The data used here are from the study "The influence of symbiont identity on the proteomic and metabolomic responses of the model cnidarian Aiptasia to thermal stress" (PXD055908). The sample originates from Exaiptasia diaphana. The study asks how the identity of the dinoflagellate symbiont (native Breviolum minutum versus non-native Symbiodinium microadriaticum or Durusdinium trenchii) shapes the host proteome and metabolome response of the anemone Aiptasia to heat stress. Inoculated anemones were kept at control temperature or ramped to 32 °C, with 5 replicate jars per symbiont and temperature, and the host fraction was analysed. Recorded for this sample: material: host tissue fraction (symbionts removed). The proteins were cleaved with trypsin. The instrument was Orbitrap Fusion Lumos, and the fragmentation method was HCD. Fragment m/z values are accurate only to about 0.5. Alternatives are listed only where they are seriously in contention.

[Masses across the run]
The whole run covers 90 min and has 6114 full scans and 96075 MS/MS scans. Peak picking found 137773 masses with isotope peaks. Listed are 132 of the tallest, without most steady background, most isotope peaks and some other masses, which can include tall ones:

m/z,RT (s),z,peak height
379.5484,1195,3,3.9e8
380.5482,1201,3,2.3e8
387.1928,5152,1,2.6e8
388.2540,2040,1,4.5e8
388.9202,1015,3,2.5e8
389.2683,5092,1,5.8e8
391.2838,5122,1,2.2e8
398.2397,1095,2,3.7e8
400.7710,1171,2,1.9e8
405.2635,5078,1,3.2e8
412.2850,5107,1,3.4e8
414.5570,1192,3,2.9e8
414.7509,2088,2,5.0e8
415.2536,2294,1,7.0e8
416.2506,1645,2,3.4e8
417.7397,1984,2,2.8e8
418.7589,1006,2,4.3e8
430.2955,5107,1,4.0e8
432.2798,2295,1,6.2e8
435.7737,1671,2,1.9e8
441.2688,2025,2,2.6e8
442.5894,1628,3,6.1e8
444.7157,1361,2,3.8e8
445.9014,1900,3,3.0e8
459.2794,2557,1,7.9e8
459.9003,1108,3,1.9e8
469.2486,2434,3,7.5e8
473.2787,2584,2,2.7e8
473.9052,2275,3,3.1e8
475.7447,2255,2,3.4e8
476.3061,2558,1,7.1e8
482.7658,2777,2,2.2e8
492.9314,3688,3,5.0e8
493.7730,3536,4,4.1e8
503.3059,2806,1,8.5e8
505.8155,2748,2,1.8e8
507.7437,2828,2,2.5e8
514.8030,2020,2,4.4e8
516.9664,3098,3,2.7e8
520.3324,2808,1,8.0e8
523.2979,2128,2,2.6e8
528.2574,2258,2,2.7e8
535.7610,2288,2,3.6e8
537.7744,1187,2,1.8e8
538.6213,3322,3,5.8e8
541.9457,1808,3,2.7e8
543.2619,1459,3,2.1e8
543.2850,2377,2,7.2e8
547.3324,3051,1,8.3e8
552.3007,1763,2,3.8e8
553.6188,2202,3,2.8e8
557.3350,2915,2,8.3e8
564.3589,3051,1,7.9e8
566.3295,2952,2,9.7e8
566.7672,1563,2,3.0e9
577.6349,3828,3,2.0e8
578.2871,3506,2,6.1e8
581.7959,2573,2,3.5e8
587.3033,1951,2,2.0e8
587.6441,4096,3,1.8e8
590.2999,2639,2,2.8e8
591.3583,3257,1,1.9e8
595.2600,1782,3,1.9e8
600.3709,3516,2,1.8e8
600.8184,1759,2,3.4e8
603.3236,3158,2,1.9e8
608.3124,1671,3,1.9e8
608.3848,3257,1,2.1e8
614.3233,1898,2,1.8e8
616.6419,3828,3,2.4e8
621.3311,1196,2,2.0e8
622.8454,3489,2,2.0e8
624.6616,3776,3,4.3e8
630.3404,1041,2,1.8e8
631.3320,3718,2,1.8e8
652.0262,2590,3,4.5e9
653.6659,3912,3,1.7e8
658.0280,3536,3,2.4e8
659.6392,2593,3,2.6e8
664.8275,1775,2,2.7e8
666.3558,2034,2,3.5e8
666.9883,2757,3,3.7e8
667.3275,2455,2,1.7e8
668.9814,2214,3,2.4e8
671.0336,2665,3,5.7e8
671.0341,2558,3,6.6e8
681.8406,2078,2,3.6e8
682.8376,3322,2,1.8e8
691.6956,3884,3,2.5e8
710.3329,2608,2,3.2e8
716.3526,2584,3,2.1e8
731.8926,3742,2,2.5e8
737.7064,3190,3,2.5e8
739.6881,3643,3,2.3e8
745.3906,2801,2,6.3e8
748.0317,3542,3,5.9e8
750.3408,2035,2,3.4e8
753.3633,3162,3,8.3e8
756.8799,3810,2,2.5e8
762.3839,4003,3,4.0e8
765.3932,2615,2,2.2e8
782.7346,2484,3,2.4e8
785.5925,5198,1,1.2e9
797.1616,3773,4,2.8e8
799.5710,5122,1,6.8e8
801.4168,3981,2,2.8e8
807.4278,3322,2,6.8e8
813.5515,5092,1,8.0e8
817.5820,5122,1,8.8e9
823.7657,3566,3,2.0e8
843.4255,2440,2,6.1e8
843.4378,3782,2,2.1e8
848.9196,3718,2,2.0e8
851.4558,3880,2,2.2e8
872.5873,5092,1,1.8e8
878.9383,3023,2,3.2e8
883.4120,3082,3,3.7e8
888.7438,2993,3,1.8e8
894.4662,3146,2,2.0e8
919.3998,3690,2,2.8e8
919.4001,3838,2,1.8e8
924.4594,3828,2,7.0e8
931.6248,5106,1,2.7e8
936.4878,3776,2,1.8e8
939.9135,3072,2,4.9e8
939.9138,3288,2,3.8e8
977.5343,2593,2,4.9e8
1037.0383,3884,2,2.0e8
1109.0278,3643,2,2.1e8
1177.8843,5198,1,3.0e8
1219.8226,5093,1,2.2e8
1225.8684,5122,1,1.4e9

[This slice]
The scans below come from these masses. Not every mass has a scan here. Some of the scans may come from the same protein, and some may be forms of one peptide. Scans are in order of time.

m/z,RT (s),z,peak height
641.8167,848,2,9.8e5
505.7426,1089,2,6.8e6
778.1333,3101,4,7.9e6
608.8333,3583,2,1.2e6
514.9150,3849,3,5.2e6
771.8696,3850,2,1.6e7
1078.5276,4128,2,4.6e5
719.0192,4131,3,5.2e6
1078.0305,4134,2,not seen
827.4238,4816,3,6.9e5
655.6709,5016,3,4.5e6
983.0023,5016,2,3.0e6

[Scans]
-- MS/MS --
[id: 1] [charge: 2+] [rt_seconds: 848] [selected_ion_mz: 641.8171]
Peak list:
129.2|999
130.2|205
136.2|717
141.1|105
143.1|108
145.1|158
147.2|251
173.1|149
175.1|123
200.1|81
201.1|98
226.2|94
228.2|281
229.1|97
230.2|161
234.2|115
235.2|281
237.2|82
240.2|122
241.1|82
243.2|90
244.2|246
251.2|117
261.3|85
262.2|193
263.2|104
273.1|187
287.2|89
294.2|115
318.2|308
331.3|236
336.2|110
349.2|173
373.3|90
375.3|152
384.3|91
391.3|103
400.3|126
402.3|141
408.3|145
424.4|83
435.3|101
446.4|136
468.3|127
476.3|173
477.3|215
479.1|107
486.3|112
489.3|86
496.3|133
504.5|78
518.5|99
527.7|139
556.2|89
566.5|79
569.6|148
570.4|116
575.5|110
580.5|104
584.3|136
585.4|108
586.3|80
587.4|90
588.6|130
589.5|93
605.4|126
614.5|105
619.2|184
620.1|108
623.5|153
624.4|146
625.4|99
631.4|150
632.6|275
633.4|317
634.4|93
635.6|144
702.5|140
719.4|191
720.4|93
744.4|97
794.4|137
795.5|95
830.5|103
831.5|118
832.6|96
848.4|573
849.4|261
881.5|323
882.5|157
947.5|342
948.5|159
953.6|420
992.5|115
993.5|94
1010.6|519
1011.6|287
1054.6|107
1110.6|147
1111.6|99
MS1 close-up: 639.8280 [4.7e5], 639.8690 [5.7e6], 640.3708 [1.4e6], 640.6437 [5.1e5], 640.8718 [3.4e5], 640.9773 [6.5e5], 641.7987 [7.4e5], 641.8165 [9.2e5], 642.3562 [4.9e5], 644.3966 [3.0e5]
Matched peaks: y1 (147.2); y2 (262.2); y3 (375.3); y4 (446.4); y6 (631.4); y7 (794.4); y8 (881.5); y9 (1010.6); b1 (145.1); b2 (273.1); b3 (402.3); b4 (489.3); y1-H2O (129.2); y2-H2O (244.2); y9-H2O (992.5); b3-H2O (384.3); imm(Y) (136.2); y8 M+1 (882.5); y9 M+1 (1011.6)
Putative peptide: (cam)-SKESYGQALDK
Posterior probability: 0.85
Other candidates: nothing close

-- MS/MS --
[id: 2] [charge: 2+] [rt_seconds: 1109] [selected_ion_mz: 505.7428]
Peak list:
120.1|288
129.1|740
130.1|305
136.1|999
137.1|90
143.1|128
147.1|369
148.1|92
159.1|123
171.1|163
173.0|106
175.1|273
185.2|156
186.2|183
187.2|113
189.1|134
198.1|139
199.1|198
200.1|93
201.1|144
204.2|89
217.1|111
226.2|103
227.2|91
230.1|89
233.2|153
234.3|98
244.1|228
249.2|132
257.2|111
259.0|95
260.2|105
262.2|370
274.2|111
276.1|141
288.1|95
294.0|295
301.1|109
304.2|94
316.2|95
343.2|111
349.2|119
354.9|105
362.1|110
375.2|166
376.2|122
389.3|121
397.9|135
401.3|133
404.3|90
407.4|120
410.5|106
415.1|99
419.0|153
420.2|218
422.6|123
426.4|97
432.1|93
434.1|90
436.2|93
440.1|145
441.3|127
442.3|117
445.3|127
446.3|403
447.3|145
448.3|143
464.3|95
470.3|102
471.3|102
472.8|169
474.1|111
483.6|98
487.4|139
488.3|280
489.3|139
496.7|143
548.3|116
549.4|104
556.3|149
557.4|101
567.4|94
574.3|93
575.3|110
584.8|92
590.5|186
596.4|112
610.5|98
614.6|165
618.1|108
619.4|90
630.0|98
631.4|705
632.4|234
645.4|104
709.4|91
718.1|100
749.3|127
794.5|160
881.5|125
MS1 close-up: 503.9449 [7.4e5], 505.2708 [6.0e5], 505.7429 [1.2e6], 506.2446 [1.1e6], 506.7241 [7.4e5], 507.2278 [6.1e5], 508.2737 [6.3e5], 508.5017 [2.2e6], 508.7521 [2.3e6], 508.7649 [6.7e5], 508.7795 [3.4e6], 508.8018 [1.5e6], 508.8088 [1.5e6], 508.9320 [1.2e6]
Relative to scan 1, this peptide measures about 272.15 Da lighter. Recurring here: that scan's y1, y2, y3, y4, y6, y7 and y8. Moved by the same mass: scan 1's b4 to 217.1 (b2 here).
Matched peaks: y1 (147.1); y2 (262.2); y3 (375.2); y4 (446.3); y5 (574.3); y6 (631.4); y7 (794.5); y8 (881.5); b2 (217.1); b7 (749.3); y1-H2O (129.1); y2-H2O (244.1); b2-H2O (199.1); a2 (189.1); precursor-H2O++ (496.7); imm(Y) (136.1); y4 M+1 (447.3); y6 M+1 (632.4)
Putative peptide: ESYGQALDK
Posterior probability: 0.99
Other candidates: nothing close

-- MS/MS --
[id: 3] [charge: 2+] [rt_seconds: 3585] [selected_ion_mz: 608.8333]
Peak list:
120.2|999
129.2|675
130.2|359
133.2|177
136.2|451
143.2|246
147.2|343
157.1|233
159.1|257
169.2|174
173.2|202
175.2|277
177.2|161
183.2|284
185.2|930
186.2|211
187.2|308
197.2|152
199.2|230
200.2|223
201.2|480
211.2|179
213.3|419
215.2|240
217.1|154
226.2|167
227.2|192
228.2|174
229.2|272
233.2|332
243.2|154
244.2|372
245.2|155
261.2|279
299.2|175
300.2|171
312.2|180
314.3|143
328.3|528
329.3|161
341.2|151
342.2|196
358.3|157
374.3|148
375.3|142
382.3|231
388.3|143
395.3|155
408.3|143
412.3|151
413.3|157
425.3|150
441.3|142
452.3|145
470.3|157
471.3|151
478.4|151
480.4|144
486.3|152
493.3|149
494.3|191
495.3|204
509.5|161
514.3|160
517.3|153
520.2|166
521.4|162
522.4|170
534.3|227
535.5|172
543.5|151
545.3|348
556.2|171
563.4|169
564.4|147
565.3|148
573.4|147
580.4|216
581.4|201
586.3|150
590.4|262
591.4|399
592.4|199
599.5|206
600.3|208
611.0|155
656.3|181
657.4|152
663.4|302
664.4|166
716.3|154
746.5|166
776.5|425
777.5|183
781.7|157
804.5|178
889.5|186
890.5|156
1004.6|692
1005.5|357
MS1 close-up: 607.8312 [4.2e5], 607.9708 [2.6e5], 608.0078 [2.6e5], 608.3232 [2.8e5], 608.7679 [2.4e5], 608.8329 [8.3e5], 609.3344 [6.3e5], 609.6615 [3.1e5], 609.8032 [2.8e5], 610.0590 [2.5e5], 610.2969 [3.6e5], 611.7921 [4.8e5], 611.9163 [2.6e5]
Matched peaks: y1 (147.2); y2 (261.2); y3 (374.3); y4 (534.3); y5 (663.4); y6 (776.5); y7 (889.5); y8 (1004.6); b2 (213.3); b3 (328.3); b4 (441.3); y1-H2O (129.2); y2-H2O (243.2); y2-NH3 (244.2); y4-NH3 (517.3); a2 (185.2); a4 (413.3); y5 M+1 (664.4); y6 M+1 (777.5); y8 M+1 (1005.5)
Putative peptide: VLDILEC(cam)LNK
Posterior probability: 0.99
Other candidates: nothing close

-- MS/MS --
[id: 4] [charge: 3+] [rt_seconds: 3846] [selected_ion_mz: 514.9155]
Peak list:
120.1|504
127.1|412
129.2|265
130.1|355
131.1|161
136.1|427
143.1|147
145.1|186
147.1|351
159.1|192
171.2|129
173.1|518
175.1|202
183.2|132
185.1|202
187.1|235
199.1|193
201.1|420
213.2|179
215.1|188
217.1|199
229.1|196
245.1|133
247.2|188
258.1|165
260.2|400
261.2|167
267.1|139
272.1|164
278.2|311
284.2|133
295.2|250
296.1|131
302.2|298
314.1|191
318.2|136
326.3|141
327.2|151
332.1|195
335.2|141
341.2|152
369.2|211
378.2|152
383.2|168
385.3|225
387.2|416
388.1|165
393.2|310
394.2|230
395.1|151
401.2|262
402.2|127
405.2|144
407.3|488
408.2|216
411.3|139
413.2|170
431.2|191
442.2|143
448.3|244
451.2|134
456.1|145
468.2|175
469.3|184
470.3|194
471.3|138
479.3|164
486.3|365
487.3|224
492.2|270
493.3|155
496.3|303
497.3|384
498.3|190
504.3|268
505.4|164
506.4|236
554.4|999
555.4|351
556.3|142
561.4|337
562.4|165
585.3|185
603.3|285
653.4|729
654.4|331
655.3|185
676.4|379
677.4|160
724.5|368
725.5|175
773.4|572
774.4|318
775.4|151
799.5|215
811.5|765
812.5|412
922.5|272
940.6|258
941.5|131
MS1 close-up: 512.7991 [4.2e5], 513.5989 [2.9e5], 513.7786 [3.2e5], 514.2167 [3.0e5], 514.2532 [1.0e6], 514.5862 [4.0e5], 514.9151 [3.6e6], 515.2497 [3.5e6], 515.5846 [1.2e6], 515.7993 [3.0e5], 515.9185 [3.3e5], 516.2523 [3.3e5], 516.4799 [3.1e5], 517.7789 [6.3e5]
Matched peaks: y1 (147.1); y2 (260.2); y3 (407.3); y4 (554.4); y5 (653.4); y6 (724.5); y7 (811.5); y8 (940.6); b2 (173.1); b5 (504.3); b6 (603.3); y1-H2O (129.2); b6-H2O (585.3); a2 (145.1); imm(F) (120.1); y4 M+1 (555.4); y5 M+1 (654.4); y6 M+1 (725.5); y7 M+1 (812.5); y8 M+1 (941.5)
Putative peptide: GDESDVESAVFFLK
Posterior probability: 0.99
Other candidates: nothing close

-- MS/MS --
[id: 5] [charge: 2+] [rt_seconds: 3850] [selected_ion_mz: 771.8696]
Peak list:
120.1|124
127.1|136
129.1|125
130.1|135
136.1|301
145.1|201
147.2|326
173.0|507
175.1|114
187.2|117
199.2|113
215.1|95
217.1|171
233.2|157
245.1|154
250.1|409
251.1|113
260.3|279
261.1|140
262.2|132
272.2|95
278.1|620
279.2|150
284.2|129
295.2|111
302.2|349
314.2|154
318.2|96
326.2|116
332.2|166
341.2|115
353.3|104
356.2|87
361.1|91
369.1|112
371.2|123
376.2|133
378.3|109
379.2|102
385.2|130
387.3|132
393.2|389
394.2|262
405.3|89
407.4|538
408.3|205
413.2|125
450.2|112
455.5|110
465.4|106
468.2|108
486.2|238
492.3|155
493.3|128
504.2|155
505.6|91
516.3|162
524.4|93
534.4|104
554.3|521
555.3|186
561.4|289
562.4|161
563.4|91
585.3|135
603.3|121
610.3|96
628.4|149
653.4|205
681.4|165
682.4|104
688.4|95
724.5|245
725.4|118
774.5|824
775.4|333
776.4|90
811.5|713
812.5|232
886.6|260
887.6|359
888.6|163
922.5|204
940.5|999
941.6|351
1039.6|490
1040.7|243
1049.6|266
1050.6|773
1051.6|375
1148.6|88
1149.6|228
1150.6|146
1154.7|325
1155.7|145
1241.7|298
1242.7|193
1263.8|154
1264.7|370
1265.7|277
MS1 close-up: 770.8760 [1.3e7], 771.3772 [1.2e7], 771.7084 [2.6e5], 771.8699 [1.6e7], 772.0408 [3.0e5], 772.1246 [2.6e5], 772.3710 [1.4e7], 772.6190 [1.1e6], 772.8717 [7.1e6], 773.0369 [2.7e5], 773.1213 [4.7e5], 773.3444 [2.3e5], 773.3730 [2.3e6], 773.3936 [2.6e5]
The same neutral mass as scan 4, in a different charge state and at about the same time. The peaks in common include scan 4's y1, y2, y3, y4, y5, y6, y7 and y8.
Matched peaks: y1 (147.2); y2 (260.3); y3 (407.4); y4 (554.3); y5 (653.4); y6 (724.5); y7 (811.5); y8 (940.5); y9 (1039.6); y10 (1154.7); y11 (1241.7); b2 (173.0); b3 (302.2); b5 (504.2); b6 (603.3); y1-H2O (129.1); y8-H2O (922.5); b3-H2O (284.2); b4-H2O (371.2); b5-H2O (486.2); b6-H2O (585.3); a2 (145.1); a4 (361.1); imm(F) (120.1); y3 M+1 (408.3); y4 M+1 (555.3); y6 M+1 (725.4); y7 M+1 (812.5); y8 M+1 (941.6); y9 M+1 (1040.7); y10 M+1 (1155.7); y11 M+1 (1242.7)
Putative peptide: GDESDVESAVFFLK
Posterior probability: 0.99
Other candidates: nothing close

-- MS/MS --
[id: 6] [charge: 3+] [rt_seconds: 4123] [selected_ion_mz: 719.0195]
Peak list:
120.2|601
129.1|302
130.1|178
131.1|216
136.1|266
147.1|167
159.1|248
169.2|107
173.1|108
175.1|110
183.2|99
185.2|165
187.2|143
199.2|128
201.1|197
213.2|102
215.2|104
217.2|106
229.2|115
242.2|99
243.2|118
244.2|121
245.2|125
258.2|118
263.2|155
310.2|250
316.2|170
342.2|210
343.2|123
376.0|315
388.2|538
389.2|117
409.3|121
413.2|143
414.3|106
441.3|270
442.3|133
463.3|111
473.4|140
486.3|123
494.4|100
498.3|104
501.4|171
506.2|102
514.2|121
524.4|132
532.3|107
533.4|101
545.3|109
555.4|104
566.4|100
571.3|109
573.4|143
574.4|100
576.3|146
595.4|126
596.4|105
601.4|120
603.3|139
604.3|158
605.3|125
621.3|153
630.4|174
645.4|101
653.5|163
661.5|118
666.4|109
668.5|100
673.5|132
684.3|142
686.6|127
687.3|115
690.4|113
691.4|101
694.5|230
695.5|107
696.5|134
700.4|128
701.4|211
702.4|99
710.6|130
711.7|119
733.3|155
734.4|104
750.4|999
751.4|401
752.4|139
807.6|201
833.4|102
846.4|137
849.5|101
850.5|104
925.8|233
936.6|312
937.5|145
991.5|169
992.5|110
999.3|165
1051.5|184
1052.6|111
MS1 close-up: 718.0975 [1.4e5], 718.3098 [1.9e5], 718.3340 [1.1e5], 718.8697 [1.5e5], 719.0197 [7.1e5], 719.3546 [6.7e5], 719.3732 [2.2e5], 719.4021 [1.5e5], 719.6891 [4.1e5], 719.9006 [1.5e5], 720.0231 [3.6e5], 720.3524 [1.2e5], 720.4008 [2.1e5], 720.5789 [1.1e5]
Matched peaks: y1 (147.1); y2 (310.2); y3 (409.3); y4 (524.4); y6 (750.4); y6++ (376.0); y7 (849.5); y8 (936.6); y9 (1051.5); y16++ (925.8); y17++ (999.3); b2 (159.1); b6 (621.3); b9 (991.5); y1-H2O (129.1); b6-H2O (603.3); a2 (131.1); imm(F) (120.2); imm(Y) (136.1); y6 M+1 (751.4); y8 M+1 (937.5); b9 M+1 (992.5); y9 M+1 (1052.6)
Putative peptide: SAFDEAIKELDSVPEDVYK
Posterior probability: 0.99
Other candidates: nothing close

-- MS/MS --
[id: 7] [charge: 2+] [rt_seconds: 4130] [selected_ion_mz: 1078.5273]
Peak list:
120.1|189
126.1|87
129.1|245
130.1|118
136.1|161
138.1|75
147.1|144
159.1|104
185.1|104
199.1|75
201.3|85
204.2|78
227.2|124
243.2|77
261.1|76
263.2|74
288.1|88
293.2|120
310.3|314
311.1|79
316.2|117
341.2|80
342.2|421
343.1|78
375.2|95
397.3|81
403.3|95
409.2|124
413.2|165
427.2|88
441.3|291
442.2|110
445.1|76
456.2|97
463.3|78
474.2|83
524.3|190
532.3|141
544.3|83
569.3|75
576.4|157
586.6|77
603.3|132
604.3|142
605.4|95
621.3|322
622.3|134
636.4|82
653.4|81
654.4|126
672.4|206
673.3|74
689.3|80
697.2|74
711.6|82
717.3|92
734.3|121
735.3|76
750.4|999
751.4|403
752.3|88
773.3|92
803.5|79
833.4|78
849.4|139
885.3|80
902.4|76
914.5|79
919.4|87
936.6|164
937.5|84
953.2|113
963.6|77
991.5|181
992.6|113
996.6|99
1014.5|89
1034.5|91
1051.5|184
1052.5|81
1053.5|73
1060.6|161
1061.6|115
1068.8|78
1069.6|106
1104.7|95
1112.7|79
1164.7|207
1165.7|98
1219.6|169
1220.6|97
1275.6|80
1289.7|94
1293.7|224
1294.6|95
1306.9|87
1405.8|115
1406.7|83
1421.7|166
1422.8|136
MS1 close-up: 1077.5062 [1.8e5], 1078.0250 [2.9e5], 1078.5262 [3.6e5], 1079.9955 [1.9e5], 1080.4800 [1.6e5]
Matched peaks: y1 (147.1); y2 (310.3); y3 (409.2); y4 (524.3); y5 (653.4); y6 (750.4); y7 (849.4); y8 (936.6); y9 (1051.5); y10 (1164.7); y11 (1293.7); y12 (1421.7); y14++ (803.5); b2 (159.1); b6 (621.3); b7 (734.3); b9 (991.5); b10 (1104.7); b11 (1219.6); b13 (1405.8); y1-H2O (129.1); y2-NH3 (293.2); y8-NH3 (919.4); y11-H2O (1275.6); b3-H2O (288.1); b5-H2O (532.3); b12-NH3 (1289.7); y18++ or y9-NH3 (1034.5); imm(F) (120.1); imm(Y) (136.1); b6 M+1 (622.3); b7 M+1 (735.3); y6 M+1 (751.4); y8 M+1 (937.5); b9 M+1 (992.6); y9 M+1 (1052.5); y10 M+1 (1165.7); b11 M+1 (1220.6); y11 M+1 (1294.6); b13 M+1 (1406.7); y12 M+1 (1422.8)
Putative peptide: SAFDEAIKELDSVPEDVYK at M+1
Posterior probability: 0.99
Other candidates: nothing close

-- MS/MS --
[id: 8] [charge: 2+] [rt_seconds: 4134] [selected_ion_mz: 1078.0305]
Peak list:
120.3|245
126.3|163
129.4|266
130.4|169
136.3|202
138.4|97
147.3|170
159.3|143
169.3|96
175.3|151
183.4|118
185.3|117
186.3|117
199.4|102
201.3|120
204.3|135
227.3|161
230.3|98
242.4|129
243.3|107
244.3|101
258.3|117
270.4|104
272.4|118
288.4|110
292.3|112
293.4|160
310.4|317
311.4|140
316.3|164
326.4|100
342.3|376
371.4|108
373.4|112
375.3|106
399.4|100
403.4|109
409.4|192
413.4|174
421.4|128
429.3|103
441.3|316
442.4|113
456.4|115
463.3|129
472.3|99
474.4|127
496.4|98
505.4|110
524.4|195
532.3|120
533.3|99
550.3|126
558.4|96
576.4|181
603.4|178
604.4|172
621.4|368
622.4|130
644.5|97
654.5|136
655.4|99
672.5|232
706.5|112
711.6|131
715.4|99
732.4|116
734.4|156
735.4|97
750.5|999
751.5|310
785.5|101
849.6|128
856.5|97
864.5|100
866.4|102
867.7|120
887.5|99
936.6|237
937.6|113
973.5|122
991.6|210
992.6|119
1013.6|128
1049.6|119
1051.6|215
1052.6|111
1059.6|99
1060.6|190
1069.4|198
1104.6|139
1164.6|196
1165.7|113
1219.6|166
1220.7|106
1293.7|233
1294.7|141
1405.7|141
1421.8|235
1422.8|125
Same neutral mass as scan 6, in a different charge state and at about the same time. The peaks in common include scan 6's y1, y2, y3, y4, y6, y7, y8 and y9.
Matched peaks: y1 (147.3); y2 (310.4); y3 (409.4); y4 (524.4); y6 (750.5); y7 (849.6); y8 (936.6); y9 (1051.6); y10 (1164.6); y11 (1293.7); y12 (1421.8); y12++ (711.6); b2 (159.3); b4 (421.4); b5 (550.3); b6 (621.4); b7 (734.4); b9 (991.6); b10 (1104.6); b11 (1219.6); b13 (1405.7); y6-H2O (732.4); b5-H2O (532.3); b6-H2O (603.4); b9-H2O (973.5); a7 (706.5); imm(Y) (136.3); b6 M+1 (622.4); b7 M+1 (735.4); y6 M+1 (751.5); y8 M+1 (937.6); b9 M+1 (992.6); y9 M+1 (1052.6); y10 M+1 (1165.7); b11 M+1 (1220.7); y11 M+1 (1294.7); y12 M+1 (1422.8)
Putative peptide: SAFDEAIKELDSVPEDVYK
Posterior probability: 0.90
Other candidates: nothing close

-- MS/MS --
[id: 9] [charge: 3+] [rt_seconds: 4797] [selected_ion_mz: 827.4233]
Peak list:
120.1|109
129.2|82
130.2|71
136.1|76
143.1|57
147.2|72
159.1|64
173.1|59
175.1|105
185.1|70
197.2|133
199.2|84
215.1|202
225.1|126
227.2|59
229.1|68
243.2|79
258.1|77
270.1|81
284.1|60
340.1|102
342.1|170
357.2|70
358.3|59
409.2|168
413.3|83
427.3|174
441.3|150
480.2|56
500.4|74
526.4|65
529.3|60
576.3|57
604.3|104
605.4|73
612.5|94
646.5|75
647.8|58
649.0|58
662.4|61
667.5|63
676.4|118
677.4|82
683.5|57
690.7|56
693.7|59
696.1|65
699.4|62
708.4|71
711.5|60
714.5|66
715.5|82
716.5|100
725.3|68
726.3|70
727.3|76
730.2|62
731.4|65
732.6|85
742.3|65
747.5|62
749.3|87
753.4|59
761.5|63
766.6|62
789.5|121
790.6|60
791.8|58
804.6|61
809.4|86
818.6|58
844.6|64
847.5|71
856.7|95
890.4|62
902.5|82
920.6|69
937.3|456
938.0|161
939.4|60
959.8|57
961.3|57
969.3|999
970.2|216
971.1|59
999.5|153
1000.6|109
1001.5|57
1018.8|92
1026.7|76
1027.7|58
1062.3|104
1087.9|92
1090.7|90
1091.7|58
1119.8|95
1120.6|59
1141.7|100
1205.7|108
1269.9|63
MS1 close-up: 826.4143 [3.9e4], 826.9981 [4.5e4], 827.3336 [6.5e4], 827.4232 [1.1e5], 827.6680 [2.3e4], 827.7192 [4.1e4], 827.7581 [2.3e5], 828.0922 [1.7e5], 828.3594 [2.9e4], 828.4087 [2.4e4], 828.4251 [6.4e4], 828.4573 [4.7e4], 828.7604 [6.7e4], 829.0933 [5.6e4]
Matched peaks: y1 (175.1); y4 (529.3); y5 (676.4); y6 (789.5); y7 (902.5); y9 (1090.7); y10 (1205.7); y11++ (667.5); y12++ (749.3); y15++ (920.6); y16++ (969.3); y17++ (1018.8); y18++ (1062.3); y19++ (1119.8); b2 (243.2); y2-H2O (270.1); b2-H2O (225.1); b3-H2O (340.1); b4-H2O (427.3); b5-H2O (526.4); a2 (215.1); imm(Y) (136.1); y6 M+1 (790.6); y9 M+1 (1091.7)
Putative peptide: ELDSVPEDVYKDSTLIM(ox)QLLR
Posterior probability: 0.99
Other candidates: nothing close

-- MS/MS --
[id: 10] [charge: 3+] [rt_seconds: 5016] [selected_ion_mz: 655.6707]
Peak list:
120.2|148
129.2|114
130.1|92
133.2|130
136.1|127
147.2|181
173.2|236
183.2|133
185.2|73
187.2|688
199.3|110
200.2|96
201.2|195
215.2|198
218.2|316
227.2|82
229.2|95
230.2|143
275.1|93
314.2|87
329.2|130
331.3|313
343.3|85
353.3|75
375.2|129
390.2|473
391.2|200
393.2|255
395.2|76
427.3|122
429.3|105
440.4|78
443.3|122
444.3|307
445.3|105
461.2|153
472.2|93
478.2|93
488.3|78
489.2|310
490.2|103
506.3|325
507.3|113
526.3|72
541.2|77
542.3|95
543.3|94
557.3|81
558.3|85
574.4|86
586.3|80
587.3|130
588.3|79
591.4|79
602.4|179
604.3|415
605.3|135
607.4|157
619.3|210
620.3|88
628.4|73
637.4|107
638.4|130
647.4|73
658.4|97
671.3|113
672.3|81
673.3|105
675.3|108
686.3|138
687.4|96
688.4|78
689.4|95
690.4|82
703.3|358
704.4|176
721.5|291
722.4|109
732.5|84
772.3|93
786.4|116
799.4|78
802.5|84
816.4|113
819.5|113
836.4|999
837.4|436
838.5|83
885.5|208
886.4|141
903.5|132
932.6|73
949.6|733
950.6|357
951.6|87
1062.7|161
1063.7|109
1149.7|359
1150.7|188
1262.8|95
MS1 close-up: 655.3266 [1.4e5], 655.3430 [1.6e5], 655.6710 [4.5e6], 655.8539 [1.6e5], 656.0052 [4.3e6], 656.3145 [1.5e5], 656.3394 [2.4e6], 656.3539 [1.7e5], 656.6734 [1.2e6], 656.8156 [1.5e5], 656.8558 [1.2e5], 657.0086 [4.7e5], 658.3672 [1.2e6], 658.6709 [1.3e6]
Matched peaks: y1 (147.2); y2 (218.2); y3 (331.3); y4 (444.3); y5 (607.4); y6 (721.5); y7 (836.4); y8 (949.6); y9 (1062.7); y10 (1149.7); y11 (1262.8); b2 (215.2); b3 (375.2); b4 (489.2); b5 (604.3); b6 (703.3); b7 (816.4); b8 (903.5); y1-H2O (129.2); y2-NH3 (201.2); y3-NH3 (314.2); y7-NH3 (819.5); y8-NH3 (932.6); b4-NH3 (472.2); b5-NH3 (587.3); b6-NH3 (686.3); b7-NH3 (799.4); b8-H2O (885.5); b8-H2O++ (443.3); a2 (187.2); a4 (461.2); a6 (675.3); imm(Y) (136.1); y4 M+1 (445.3); b4 M+1 (490.2); b5 M+1 (605.3); b6 M+1 (704.4); y6 M+1 (722.4); y7 M+1 (837.4); b8-H2O M+1 (886.4); y8 M+1 (950.6); y9 M+1 (1063.7); y10 M+1 (1150.7)
Putative peptide: DVC(cam)NDVLSLLDNYLIAK
Posterior probability: 0.99
Other candidates: nothing close

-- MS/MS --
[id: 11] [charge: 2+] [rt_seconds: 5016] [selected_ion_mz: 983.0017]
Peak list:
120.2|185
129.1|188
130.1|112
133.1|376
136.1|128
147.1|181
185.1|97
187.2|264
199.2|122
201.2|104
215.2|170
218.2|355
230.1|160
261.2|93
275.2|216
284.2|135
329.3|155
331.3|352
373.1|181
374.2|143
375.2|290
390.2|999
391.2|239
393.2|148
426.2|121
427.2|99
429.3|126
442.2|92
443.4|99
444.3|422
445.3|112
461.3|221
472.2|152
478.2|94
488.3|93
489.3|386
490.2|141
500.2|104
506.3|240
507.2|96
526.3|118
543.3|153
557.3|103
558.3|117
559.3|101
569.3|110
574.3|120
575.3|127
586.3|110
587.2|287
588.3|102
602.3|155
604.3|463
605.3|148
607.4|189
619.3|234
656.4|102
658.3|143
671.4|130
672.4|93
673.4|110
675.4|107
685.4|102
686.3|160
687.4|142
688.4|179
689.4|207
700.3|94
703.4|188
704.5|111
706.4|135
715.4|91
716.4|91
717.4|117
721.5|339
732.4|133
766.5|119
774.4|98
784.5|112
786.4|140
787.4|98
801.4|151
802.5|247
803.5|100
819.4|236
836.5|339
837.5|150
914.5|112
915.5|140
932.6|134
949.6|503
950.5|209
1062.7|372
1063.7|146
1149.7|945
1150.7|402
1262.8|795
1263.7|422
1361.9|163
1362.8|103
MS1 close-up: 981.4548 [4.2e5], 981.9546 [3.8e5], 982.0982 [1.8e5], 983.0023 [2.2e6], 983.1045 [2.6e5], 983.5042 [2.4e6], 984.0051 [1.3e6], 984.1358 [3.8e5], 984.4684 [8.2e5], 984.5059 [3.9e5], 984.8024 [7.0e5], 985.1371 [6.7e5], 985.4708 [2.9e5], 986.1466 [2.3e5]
The same neutral mass as scan 10, in a different charge state and at about the same time. Recurring here: that scan's y4, y5, y6, y7, y8, y9, y10 and y11.
Matched peaks: y1 (147.1); y2 (218.2); y3 (331.3); y4 (444.3); y5 (607.4); y6 (721.5); y7 (836.5); y8 (949.6); y9 (1062.7); y10 (1149.7); y11 (1262.8); y12 (1361.9); b2 (215.2); b3 (375.2); b4 (489.3); b5 (604.3); b6 (703.4); y1-H2O (129.1); y2-NH3 (201.2); y7-NH3 (819.4); y8-NH3 (932.6); b4-NH3 (472.2); b5-H2O (586.3); b5-NH3 (587.2); b6-H2O (685.4); b6-NH3 (686.3); a2 (187.2); a4 (461.3); a6 (675.4); imm(Y) (136.1); y4 M+1 (445.3); b4 M+1 (490.2); b5-NH3 M+1 (588.3); b5 M+1 (605.3); y7 M+1 (837.5); y8 M+1 (950.5); y9 M+1 (1063.7); y10 M+1 (1150.7); y11 M+1 (1263.7); y12 M+1 (1362.8)
Putative peptide: DVC(cam)NDVLSLLDNYLIAK
Posterior probability: 0.99
Other candidates: nothing close

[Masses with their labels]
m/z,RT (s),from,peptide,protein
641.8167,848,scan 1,(cam)-SKESYGQALDK,14-3-3 domain-containing protein (A0A913XG32)
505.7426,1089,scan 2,ESYGQALDK,14-3-3 domain-containing protein (A0A913XG32)
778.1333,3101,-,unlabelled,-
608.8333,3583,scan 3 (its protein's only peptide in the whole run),VLDILEC(cam)LNK,Serine/threonine-protein phosphatase 2A activator (A0A913Y1C4) (rests on one peptide)
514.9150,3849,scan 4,GDESDVESAVFFLK,14-3-3 domain-containing protein (A0A913XG32)
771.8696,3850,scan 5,GDESDVESAVFFLK,14-3-3 domain-containing protein (A0A913XG32)
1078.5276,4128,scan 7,SAFDEAIKELDSVPEDVYK at M+1,14-3-3 domain-containing protein (A0A913XG32)
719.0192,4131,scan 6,SAFDEAIKELDSVPEDVYK,14-3-3 domain-containing protein (A0A913XG32)
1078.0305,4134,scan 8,SAFDEAIKELDSVPEDVYK,14-3-3 domain-containing protein (A0A913XG32)
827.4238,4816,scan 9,ELDSVPEDVYKDSTLIM(ox)QLLR,14-3-3 domain-containing protein (A0A913XG32)
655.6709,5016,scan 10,DVC(cam)NDVLSLLDNYLIAK,14-3-3 domain-containing protein (A0A913XG32)
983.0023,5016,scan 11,DVC(cam)NDVLSLLDNYLIAK,14-3-3 domain-containing protein (A0A913XG32)

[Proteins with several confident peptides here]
- Scans 1, 2, 4, 5, 6, 7, 8, 9, 10 and 11: 6 peptides of 14-3-3 domain-containing protein (A0A913XG32). These scans cover residues 94-124, 149-159 and 198-226 of its 244 residues.